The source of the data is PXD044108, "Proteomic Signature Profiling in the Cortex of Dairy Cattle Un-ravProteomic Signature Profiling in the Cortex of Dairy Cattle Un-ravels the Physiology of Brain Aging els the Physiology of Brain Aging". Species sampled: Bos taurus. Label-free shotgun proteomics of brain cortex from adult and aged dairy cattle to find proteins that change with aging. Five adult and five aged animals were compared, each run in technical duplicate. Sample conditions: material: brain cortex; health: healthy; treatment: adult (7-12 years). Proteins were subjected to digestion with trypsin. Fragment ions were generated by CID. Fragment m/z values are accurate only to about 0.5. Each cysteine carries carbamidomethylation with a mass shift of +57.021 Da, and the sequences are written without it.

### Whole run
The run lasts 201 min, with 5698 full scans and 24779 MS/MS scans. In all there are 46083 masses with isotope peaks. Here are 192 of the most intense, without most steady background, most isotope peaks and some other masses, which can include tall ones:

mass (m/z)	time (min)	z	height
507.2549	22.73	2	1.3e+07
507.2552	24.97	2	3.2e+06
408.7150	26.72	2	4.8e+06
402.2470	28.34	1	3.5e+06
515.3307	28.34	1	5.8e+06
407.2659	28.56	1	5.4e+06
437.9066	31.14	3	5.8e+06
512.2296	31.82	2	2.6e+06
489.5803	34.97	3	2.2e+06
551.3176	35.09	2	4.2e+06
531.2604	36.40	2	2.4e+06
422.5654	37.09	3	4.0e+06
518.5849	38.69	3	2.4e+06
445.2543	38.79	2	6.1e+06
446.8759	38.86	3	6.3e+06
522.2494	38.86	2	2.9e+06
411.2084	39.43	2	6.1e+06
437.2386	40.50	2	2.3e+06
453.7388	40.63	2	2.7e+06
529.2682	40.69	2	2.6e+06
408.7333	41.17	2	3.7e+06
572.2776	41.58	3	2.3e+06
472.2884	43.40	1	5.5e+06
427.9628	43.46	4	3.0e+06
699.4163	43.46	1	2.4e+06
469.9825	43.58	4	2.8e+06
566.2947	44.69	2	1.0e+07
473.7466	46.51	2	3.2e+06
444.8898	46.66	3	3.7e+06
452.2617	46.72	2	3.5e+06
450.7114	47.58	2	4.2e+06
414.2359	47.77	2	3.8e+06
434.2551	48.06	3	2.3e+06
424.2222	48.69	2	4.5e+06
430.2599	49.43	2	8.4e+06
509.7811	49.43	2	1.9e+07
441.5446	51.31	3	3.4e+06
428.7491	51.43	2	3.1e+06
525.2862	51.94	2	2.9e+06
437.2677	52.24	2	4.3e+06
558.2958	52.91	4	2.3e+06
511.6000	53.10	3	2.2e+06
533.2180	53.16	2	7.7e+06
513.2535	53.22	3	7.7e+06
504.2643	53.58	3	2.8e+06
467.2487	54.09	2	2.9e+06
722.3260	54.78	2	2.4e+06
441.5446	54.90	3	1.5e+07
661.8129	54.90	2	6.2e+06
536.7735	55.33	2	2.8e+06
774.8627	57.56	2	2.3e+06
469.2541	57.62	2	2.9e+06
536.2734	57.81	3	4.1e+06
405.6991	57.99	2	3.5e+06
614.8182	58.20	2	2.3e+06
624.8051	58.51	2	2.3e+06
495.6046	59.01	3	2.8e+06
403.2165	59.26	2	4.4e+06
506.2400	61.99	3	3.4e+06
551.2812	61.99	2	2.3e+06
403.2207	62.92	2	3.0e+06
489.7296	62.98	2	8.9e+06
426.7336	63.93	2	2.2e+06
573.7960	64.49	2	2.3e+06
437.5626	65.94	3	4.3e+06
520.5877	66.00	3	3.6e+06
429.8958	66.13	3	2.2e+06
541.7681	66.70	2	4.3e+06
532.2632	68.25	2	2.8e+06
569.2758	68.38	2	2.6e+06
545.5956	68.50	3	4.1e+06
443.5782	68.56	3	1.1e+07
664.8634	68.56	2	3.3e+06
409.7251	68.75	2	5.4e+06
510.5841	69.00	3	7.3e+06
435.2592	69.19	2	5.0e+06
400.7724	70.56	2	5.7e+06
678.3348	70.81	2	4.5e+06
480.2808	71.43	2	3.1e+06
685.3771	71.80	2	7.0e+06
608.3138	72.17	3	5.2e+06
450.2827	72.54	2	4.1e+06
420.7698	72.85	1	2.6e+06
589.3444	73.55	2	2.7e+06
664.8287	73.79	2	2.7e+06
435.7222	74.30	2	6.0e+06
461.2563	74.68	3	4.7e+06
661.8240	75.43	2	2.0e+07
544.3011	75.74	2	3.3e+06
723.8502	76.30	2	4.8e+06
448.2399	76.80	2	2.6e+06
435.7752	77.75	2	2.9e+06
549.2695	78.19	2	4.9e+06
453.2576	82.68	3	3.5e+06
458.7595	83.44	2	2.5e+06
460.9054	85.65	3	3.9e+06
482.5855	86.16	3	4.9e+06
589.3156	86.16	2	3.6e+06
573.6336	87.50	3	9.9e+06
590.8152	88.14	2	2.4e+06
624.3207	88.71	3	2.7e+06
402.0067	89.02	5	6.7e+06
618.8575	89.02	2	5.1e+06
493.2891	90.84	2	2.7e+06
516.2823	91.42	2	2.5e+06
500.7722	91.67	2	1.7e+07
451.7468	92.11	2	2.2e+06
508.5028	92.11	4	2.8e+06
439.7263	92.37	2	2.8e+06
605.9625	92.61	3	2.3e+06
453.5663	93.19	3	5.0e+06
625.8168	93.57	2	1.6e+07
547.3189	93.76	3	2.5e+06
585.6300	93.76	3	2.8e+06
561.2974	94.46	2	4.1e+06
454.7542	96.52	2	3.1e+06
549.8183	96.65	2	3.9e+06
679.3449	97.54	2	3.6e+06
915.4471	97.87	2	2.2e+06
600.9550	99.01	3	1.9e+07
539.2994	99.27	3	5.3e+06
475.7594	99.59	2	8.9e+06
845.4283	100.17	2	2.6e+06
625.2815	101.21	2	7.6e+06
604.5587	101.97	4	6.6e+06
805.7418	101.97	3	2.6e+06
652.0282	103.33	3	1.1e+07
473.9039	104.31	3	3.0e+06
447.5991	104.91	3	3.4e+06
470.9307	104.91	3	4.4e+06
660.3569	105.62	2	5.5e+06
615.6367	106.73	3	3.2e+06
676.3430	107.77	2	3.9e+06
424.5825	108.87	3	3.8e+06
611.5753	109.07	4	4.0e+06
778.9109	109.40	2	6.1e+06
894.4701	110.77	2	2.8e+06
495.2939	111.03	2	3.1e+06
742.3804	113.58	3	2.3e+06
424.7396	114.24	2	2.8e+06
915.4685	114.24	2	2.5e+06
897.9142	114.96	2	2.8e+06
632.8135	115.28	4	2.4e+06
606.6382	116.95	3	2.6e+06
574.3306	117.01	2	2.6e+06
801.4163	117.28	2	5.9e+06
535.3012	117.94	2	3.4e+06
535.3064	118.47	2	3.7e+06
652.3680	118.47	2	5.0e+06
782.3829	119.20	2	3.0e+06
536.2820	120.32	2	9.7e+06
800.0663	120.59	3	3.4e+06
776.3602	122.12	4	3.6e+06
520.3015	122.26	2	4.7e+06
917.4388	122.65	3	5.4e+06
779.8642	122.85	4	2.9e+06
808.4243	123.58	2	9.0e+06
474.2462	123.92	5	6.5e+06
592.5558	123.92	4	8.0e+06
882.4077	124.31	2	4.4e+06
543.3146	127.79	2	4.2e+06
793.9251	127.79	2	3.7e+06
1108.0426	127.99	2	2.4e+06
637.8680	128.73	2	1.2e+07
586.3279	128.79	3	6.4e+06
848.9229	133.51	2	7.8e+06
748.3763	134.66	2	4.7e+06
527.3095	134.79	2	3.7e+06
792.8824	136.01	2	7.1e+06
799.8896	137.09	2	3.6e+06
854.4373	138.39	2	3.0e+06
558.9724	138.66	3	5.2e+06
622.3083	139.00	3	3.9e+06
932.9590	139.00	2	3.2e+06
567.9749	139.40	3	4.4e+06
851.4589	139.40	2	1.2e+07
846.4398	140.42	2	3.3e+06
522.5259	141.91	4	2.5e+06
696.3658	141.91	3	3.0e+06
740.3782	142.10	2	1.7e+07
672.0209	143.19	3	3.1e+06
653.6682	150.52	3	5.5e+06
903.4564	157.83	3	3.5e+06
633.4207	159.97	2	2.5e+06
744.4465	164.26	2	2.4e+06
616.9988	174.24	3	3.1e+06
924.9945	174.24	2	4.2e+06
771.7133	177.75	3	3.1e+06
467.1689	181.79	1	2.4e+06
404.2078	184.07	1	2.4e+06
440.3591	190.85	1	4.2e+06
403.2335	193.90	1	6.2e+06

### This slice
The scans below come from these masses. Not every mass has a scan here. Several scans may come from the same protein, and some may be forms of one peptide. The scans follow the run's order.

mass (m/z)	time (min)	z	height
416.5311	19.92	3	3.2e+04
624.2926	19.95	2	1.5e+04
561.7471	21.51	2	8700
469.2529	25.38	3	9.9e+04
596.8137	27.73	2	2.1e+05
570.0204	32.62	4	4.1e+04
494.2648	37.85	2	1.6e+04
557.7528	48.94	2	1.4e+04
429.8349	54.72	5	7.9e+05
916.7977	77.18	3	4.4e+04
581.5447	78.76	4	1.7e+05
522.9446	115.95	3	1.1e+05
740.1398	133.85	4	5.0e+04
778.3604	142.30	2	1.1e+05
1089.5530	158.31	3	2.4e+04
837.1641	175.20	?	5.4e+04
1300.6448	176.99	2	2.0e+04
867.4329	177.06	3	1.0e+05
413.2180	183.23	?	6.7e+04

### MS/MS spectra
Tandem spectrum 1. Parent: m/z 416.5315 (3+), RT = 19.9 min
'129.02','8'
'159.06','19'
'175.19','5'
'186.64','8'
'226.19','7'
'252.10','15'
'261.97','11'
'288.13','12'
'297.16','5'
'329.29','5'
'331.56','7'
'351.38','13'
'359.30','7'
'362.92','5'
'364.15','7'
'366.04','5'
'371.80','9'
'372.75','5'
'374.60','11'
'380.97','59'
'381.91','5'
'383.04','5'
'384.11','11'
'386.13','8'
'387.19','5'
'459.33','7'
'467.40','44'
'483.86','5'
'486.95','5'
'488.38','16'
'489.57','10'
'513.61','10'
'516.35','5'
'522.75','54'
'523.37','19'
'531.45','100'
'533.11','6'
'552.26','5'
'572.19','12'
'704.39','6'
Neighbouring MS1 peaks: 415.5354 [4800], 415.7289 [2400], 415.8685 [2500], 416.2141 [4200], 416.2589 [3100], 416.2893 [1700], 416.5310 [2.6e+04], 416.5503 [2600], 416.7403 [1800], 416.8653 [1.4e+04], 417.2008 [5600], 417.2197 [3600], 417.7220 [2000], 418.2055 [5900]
Identified fragments:
| m/z | ion |
|---|---|
| 531.45 | y9²⁺ |
| 380.97 | b7²⁺ |
| 467.40 | y8²⁺ |
| 159.06 | a2 |
| 488.38 | y4 |
| 261.97 | y2 |
| 371.80 | b7-H2O²⁺ |
| 129.02 | y1-H2O |
| 359.30 | y6²⁺ |
| 297.16 | b3-H2O |
Hits:
  DAQDTTKPEDK (confidence 85%)

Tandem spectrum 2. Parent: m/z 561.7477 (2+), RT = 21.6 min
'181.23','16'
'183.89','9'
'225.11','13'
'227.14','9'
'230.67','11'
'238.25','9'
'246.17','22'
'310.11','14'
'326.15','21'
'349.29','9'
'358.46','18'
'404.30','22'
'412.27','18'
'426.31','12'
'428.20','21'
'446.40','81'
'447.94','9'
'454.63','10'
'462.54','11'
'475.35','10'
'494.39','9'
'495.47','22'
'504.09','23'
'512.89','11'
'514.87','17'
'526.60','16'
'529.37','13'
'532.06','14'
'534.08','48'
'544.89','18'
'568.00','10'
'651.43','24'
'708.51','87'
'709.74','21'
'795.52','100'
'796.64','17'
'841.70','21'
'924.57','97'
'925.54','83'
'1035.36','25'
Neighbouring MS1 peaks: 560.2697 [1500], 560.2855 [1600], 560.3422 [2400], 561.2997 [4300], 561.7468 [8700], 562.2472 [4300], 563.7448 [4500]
Identified fragments:
| m/z | ion |
|---|---|
| 795.52 | y8 |
| 924.57 | y9 |
| 708.51 | y7 |
| 651.43 | y6 |
| 404.30 | y4 |
| 246.17 | y2 |
| 796.64 | y8+i |
| 181.23 | b2-H2O |
| 310.11 | b3-H2O |
Hits:
  PTESGSCSAAR (confidence 99%)

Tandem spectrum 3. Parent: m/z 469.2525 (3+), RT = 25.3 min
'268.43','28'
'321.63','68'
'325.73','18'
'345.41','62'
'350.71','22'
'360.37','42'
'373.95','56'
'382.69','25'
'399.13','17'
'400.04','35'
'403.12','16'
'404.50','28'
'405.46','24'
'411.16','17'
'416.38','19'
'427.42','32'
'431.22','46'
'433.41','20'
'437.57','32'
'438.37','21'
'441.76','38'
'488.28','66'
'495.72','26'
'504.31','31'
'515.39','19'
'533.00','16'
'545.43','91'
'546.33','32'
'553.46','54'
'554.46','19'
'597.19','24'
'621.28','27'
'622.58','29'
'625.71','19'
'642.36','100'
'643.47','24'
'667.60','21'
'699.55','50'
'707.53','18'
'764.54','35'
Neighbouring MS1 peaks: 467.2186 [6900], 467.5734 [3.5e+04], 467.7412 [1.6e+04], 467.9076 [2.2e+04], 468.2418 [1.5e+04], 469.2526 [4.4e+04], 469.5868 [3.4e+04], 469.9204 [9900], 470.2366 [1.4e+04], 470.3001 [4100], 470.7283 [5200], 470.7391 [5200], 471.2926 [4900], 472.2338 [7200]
Identified fragments:
| m/z | ion |
|---|---|
| 642.36 | y8 |
| 545.43 | y7 |
| 321.63 | y8²⁺ |
| 488.28 | y6 |
| 553.46 | b6 |
| 699.55 | y9 |
| 431.22 | y5 or b10²⁺ |
| 360.37 | y4 |
| 764.54 | b9 |
| 427.42 | y11²⁺ |
| 546.33 | y7+i |
| 504.31 | y13²⁺ |
| 382.69 | b9²⁺ |
| 643.47 | y8+i |
| 597.19 | y15²⁺ |
| 554.46 | b6+i |
| 707.53 | b8 |
| 325.73 | b7²⁺ |
| 533.00 | y14²⁺ |
Hits:
  GRKGPGPGGPGGAGGAR (confidence 99%)

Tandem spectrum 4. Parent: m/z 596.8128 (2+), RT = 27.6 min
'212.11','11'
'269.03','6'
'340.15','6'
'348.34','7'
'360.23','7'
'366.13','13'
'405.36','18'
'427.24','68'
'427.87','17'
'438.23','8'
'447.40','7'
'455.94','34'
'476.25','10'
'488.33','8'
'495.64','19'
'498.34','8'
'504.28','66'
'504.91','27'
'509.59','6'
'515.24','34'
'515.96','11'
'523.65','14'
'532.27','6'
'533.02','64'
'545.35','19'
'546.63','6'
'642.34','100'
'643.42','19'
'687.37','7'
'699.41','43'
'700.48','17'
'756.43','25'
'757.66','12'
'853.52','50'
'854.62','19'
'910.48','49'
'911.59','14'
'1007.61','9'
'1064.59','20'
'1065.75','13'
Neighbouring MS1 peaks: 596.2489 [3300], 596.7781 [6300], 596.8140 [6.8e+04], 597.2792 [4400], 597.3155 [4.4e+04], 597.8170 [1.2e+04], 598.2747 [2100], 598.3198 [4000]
Relative to scan 3, the neutral mass is about 213.12 Da lighter. Recurring here: scan 3's y4, y6, y7, y8, y9, y11²⁺, y13²⁺ and y14²⁺. Shifted by that mass: that scan's b6 to 340.15 (b4 here).
Identified fragments:
| m/z | ion |
|---|---|
| 642.34 | y8 |
| 427.24 | y11²⁺ |
| 504.28 | y13²⁺ |
| 533.02 | y14²⁺ |
| 853.52 | y11 |
| 910.48 | y12 |
| 699.41 | y9 |
| 455.94 | y12²⁺ |
| 756.43 | y10 |
| 1064.59 | y14 |
| 854.62 | y11+i |
| 643.42 | y8+i |
| 545.35 | y7 |
| 700.48 | y9+i |
| 911.59 | y12+i |
| 1065.75 | y14+i |
| 476.25 | b6-H2O |
| 1007.61 | y13 |
| 488.33 | y6 |
| 360.23 | y4 |
| 687.37 | b9-H2O |
| 340.15 | b4 |
Hits:
  KGPGPGGPGGAGGAR (confidence 99%)

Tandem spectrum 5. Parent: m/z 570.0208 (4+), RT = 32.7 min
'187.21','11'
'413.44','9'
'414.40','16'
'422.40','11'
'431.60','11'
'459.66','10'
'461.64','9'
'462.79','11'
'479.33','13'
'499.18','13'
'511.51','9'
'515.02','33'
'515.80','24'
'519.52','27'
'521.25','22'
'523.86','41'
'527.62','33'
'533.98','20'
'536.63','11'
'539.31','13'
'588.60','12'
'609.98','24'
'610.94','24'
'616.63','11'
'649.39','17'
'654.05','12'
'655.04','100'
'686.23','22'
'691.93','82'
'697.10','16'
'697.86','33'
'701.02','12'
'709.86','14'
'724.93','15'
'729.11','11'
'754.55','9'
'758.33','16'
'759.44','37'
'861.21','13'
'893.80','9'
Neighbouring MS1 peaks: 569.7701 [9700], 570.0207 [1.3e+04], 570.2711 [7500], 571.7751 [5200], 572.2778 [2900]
Identified fragments:
| m/z | ion |
|---|---|
| 655.04 | y18³⁺ |
| 861.21 | y8 |
| 588.60 | y11²⁺ |
| 187.21 | b2 |
| 616.63 | y17³⁺ |
Hits:
  DAQDTTKPEDKEGEKDAEAAK at M+1 (confidence 70%)

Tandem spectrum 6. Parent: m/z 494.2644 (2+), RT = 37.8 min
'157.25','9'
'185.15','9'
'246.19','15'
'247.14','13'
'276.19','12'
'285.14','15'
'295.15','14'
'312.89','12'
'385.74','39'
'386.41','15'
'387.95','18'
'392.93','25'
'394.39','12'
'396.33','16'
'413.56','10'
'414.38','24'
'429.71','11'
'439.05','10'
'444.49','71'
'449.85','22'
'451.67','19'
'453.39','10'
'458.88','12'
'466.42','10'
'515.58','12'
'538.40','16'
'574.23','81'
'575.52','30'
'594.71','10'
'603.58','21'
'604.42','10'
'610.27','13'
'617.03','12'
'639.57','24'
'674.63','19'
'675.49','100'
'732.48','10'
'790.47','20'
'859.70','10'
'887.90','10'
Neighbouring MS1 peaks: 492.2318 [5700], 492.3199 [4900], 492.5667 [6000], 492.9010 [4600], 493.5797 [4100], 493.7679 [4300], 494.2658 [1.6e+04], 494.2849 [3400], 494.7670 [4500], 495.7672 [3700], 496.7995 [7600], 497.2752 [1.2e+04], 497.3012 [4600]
Identified fragments:
| m/z | ion |
|---|---|
| 675.49 | y6 |
| 574.23 | y5 |
| 385.74 | y7-H2O²⁺ |
| 414.38 | b5 |
| 396.33 | b5-H2O |
| 285.14 | a4 |
| 295.15 | b4-H2O |
| 458.88 | y9²⁺ |
| 859.70 | y8 |
Hits:
  AGAITSTPNR (confidence 99%)

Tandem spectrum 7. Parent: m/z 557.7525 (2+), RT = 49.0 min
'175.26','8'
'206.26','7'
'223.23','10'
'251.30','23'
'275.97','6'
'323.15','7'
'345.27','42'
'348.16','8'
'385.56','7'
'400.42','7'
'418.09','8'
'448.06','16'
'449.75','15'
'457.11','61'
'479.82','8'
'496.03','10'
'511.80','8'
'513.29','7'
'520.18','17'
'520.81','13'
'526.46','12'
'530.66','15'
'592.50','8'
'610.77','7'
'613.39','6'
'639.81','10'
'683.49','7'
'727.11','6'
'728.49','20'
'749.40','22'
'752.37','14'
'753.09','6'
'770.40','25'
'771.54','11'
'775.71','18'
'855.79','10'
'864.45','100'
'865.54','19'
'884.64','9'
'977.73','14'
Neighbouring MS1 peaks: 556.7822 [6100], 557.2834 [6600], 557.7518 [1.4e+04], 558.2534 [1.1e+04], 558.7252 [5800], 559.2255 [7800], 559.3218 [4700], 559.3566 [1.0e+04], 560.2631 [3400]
Identified fragments:
| m/z | ion |
|---|---|
| 864.45 | y7 |
| 345.27 | y3 |
| 770.40 | b6 |
| 251.30 | b2 |
| 749.40 | y6 |
| 865.54 | y7+i |
| 752.37 | b6-H2O |
| 977.73 | y8 |
| 526.46 | b4 |
| 771.54 | b6+i |
| 223.23 | a2 |
| 348.16 | b3-H2O |
| 175.26 | y1 |
Hits:
  HLDCEDLGR (confidence 99%)

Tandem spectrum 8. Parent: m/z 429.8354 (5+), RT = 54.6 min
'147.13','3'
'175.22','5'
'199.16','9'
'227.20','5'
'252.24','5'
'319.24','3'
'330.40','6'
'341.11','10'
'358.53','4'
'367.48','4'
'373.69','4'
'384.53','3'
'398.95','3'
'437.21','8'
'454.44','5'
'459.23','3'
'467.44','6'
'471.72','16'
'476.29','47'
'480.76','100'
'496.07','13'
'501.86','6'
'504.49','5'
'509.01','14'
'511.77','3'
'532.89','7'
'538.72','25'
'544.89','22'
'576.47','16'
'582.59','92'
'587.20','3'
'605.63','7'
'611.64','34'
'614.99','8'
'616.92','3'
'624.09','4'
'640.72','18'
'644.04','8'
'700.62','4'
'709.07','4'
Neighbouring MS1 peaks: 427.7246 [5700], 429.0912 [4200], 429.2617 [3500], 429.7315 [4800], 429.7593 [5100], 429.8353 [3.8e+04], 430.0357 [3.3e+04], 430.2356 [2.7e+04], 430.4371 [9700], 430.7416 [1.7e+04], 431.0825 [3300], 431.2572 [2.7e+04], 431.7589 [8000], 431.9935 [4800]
Identified fragments: no assignments
Hits: no peptide assigned

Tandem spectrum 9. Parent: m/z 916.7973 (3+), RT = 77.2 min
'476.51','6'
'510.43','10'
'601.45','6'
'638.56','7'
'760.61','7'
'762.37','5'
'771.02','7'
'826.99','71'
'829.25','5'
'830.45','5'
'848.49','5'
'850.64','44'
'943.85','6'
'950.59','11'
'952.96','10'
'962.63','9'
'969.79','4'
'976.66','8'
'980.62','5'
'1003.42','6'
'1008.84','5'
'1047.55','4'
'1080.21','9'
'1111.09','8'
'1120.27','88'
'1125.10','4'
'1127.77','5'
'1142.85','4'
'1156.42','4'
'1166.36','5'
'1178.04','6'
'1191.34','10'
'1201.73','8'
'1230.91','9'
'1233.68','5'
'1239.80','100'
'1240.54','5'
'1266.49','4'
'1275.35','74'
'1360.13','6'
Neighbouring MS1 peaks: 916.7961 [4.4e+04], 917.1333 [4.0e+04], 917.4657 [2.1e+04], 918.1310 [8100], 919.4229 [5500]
Identified fragments:
| m/z | ion |
|---|---|
| 1239.80 | y25²⁺ |
| 1120.27 | y22²⁺ |
| 1275.35 | y26²⁺ |
| 826.99 | y25³⁺ |
| 850.64 | y26³⁺ |
| 510.43 | b6 |
| 1191.34 | y24²⁺ |
| 1230.91 | y25-H2O²⁺ |
| 962.63 | y9 |
| 1111.09 | y22-H2O²⁺ |
| 1201.73 | y12 |
| 771.02 | y23³⁺ |
| 601.45 | y12²⁺ |
| 848.49 | y8 |
| 969.79 | y19-H2O²⁺ |
Hits:
  AQAPAAPADEVKPAETPAANSDQ(+0.98)TVAVK (confidence 45%)
  AQAPAAPADEVKPAETPAAN(+0.98)SDQTVAVK (confidence 35%)

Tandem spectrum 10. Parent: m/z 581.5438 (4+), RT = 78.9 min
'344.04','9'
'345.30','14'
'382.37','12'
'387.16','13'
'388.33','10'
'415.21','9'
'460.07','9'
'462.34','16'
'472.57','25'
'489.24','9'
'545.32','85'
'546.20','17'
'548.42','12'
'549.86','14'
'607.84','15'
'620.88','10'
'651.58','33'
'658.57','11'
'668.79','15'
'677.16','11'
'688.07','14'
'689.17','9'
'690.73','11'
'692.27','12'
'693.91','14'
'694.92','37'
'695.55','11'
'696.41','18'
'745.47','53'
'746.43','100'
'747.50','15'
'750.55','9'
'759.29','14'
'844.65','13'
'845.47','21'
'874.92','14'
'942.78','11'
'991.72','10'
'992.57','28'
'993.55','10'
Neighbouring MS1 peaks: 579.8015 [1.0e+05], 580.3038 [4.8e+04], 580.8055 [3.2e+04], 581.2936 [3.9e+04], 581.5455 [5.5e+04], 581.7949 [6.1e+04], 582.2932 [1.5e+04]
Identified fragments:
| m/z | ion |
|---|---|
| 694.92 | y13²⁺ |
| 651.58 | y12²⁺ |
| 845.47 | y7 |
| 462.34 | y3 |
| 607.84 | y11²⁺ |
| 759.29 | y14²⁺ |
| 345.30 | b3 |
| 693.91 | y19³⁺ |
| 942.78 | y8 |
Hits:
  DKTTLSCQSSGSKPAAQLTWR at M+1 (confidence 70%)
  DKTTLSCQ(+0.98)SSGSKPAAQLTWR (confidence 10%)

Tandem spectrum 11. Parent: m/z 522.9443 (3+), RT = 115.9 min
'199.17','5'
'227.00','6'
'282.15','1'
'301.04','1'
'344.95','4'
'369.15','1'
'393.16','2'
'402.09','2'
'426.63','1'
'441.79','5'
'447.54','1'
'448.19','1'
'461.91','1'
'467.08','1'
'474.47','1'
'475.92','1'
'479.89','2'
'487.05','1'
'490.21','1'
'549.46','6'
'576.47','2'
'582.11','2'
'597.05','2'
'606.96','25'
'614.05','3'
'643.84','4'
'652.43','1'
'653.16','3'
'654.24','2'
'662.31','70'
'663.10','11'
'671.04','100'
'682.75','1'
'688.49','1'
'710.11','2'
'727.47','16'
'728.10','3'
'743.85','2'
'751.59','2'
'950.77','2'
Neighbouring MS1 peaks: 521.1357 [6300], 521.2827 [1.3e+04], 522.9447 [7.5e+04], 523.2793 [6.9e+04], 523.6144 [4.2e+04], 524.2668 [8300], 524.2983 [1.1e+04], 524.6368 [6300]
Identified fragments:
| m/z | ion |
|---|---|
| 671.04 | y11²⁺ |
| 662.31 | y11-NH3²⁺ or y11-H2O²⁺ |
| 727.47 | y12²⁺ or b6 |
| 549.46 | y9²⁺ |
| 227.00 | b2 |
| 199.17 | a2 |
Hits:
  ILRSAWGSNPYFR (confidence 80%)

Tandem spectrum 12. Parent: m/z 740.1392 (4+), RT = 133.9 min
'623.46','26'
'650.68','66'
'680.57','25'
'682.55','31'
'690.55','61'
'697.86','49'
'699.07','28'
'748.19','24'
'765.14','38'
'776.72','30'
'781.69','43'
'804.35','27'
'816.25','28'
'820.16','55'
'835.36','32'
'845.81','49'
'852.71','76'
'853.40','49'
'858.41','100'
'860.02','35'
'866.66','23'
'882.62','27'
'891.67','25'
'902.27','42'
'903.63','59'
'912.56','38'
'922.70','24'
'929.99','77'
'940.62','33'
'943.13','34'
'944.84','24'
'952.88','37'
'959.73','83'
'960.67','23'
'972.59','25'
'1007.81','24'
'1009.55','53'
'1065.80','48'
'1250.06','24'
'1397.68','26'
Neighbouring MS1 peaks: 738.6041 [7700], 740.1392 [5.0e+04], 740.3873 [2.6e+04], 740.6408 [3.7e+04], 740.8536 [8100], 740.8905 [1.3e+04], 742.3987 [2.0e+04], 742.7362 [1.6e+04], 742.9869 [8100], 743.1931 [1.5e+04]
Identified fragments:
| m/z | ion |
|---|---|
| 959.73 | y15²⁺ |
| 929.99 | y23³⁺ |
| 903.63 | y14²⁺ |
| 1009.55 | y16²⁺ |
| 845.81 | y13²⁺ |
| 1065.80 | y17²⁺ |
| 940.62 | b9 |
| 623.46 | b6-H2O |
| 891.67 | y22³⁺ |
Hits:
  GIDVQQVSLVIN(+0.98)YDLPTNRENYIHR (confidence 30%)
  GIDVQQVSLVINYDLPTNREN(+0.98)YIHR (confidence 25%)
  GIDVQQVSLVINYDLPTN(+0.98)RENYIHR (confidence 25%)

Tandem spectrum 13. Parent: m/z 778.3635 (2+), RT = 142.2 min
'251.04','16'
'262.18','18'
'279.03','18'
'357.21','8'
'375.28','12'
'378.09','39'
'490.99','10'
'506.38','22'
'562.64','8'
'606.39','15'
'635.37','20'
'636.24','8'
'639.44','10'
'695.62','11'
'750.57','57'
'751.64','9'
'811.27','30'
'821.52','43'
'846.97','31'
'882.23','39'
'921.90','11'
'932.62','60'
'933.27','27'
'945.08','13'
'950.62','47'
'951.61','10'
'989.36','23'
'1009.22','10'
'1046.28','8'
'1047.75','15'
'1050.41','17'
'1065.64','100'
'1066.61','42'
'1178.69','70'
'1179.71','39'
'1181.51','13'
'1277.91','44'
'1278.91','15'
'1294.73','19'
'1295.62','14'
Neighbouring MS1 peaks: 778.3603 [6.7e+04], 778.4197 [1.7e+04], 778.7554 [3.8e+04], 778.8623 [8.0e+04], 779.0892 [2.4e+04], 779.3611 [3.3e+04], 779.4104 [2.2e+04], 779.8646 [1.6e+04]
Identified fragments:
| m/z | ion |
|---|---|
| 1065.64 | y9 |
| 1178.69 | y10 |
| 750.57 | y6 |
| 950.62 | y8 |
| 1277.91 | y11 |
| 821.52 | y7 |
| 1066.61 | y9+i |
| 1179.71 | y10+i |
| 378.09 | b3 |
| 506.38 | y4 |
| 635.37 | y5 |
| 1294.73 | b11 |
| 279.03 | b2 |
| 262.18 | y2 |
| 1050.41 | b9 |
| 251.04 | a2 |
| 1278.91 | y11+i |
| 606.39 | b5 |
| 1295.62 | b11+i |
| 1181.51 | b10 |
| 375.28 | y3 |
| 951.61 | y8+i |
| 639.44 | y11²⁺ |
| 751.64 | y6+i |
| 636.24 | y5+i |
| 357.21 | y3-H2O |
Hits:
  MFVLDEADEMLSR (confidence 99%)

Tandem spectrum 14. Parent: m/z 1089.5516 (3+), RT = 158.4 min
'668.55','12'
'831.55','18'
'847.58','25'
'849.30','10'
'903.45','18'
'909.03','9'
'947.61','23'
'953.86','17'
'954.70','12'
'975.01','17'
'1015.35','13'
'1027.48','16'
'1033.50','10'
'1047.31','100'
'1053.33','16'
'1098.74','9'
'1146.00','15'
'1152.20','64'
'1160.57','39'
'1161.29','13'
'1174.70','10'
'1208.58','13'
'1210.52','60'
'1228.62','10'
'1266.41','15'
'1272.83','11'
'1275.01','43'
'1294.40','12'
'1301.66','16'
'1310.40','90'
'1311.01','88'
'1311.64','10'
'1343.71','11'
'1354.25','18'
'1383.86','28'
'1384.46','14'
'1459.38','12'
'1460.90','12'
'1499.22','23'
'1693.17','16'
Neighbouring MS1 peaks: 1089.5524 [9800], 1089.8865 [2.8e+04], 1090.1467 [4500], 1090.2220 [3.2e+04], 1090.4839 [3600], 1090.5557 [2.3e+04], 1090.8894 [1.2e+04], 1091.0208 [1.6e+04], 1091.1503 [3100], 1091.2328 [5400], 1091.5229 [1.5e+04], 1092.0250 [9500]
Identified fragments:
| m/z | ion |
|---|---|
| 1047.31 | y18²⁺ |
| 1310.40 | y23²⁺ |
| 1210.52 | y21²⁺ |
| 1275.01 | y22²⁺ |
| 1160.57 | y20²⁺ |
| 1383.86 | y24²⁺ |
| 947.61 | b9 |
| 831.55 | y7-H2O or b8-NH3 |
| 953.86 | y16²⁺ |
| 1343.71 | b13-NH3 |
| 1174.70 | b11 |
| 849.30 | y7 |
Hits:
  GLTDNFAEVQVSVVDCPDLTKEPFTFPIK (confidence 90%)

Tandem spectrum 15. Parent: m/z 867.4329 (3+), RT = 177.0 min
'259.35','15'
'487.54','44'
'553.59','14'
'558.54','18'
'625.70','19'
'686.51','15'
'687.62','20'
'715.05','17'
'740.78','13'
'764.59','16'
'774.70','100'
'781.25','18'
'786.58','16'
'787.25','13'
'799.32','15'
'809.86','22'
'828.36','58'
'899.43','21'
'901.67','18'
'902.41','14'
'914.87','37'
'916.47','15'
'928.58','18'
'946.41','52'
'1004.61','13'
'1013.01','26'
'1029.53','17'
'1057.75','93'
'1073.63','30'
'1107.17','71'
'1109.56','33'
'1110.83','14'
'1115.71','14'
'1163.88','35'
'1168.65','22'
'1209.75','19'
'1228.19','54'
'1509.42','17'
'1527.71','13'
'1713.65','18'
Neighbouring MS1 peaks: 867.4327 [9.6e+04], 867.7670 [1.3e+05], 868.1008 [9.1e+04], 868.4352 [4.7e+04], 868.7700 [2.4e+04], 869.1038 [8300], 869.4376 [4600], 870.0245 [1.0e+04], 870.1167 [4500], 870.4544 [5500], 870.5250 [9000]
Identified fragments:
| m/z | ion |
|---|---|
| 774.70 | y7 |
| 1057.75 | b20²⁺ |
| 1107.17 | b21²⁺ |
| 828.36 | y15²⁺ |
| 946.41 | b9 |
| 487.54 | y4 |
| 1163.88 | b22²⁺ |
| 1109.56 | b10 |
| 1073.63 | y10 |
| 1013.01 | b19-H2O²⁺ |
| 687.62 | y6 |
| 1713.65 | b16 |
| 901.67 | y16²⁺ |
| 928.58 | b9-H2O |
| 558.54 | y5 |
| 715.05 | b13²⁺ |
| 764.59 | b14²⁺ |
| 686.51 | b7 |
| 799.32 | b8 |
| 1527.71 | b14 |
Hits:
  ASDSPIDLFYGDFVGEISEAVIQK (confidence 90%)

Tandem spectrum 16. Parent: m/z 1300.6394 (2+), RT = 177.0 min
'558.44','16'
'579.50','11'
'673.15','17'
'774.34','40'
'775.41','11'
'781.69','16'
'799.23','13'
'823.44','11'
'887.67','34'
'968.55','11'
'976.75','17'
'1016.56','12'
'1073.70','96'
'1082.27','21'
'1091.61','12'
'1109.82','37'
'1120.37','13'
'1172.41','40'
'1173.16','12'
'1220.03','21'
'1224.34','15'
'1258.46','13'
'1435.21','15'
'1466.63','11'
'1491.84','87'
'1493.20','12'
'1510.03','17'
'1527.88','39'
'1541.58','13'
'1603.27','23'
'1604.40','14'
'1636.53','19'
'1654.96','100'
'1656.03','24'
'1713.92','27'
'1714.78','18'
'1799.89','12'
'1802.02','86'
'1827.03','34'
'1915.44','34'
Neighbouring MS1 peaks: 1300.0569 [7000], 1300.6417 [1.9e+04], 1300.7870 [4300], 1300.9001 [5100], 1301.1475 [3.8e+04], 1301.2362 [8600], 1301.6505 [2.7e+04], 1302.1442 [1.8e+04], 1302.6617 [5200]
The same neutral mass as scan 15, at another charge and at about the same time. Shared peaks include that scan's b8, b10, b14, b16, y5, y7 and y10.
Identified fragments:
| m/z | ion |
|---|---|
| 1654.96 | y15 |
| 1073.70 | y10 |
| 1491.84 | y14 |
| 1802.02 | y16 |
| 774.34 | y7 |
| 1527.88 | b14 |
| 1109.82 | b10 |
| 1915.44 | y17 |
| 1827.03 | b17 |
| 887.67 | y8 |
| 1713.92 | b16 |
| 1656.03 | y15+i |
| 1714.78 | b16+i |
| 781.69 | b8-H2O |
| 558.44 | y5 |
| 799.23 | b8 |
| 1091.61 | b10-H2O |
| 1016.56 | y9 |
| 775.41 | y7+i |
Hits:
  ASDSPIDLFYGDFVGEISEAVIQK (confidence 99%)

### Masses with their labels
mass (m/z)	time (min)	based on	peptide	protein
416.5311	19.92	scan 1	DAQDTTKPEDK	BASP1
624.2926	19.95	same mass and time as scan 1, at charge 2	DAQDTTKPEDK	BASP1
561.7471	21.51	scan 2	PTESGSCSAAR	WDR37
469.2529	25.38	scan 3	GRKGPGPGGPGGAGGAR	NRGN
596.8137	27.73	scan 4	KGPGPGGPGGAGGAR	NRGN
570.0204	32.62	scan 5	DAQDTTKPEDKEGEKDAEAAK at M+1 (uncertain)	BASP1, if the peptide is right
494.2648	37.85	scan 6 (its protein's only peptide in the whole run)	AGAITSTPNR	PPM1H (rests on one peptide)
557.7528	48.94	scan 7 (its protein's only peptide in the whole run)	HLDCEDLGR	CYP46A1 (rests on one peptide)
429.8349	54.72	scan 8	unassigned	-
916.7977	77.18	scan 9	AQAPAAPADEVKPAETPAANSDQ(+0.98)TVAVK (only a guess)	BASP1, if the peptide is right
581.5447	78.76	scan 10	DKTTLSCQSSGSKPAAQLTWR at M+1 (modification uncertain)	CADM3
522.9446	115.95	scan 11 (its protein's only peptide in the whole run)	ILRSAWGSNPYFR (uncertain)	SMOX, if the peptide is right (rests on one peptide)
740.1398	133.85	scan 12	GIDVQQVSLVIN(+0.98)YDLPTNRENYIHR (only a guess)	EIF4A2 (or a close relative), if the peptide is right
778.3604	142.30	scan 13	MFVLDEADEMLSR	EIF4A2 (or a close relative)
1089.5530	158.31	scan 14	GLTDNFAEVQVSVVDCPDLTKEPFTFPIK	Ester hydrolase C11orf54 homolog (Q2HJH3)
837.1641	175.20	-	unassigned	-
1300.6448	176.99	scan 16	ASDSPIDLFYGDFVGEISEAVIQK	GDA
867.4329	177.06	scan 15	ASDSPIDLFYGDFVGEISEAVIQK	GDA
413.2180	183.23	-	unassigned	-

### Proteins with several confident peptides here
- Scans 3 and 4: 2 peptides of Neurogranin (NRGN, P35722). These scans cover residues 52-68 of its 78 residues.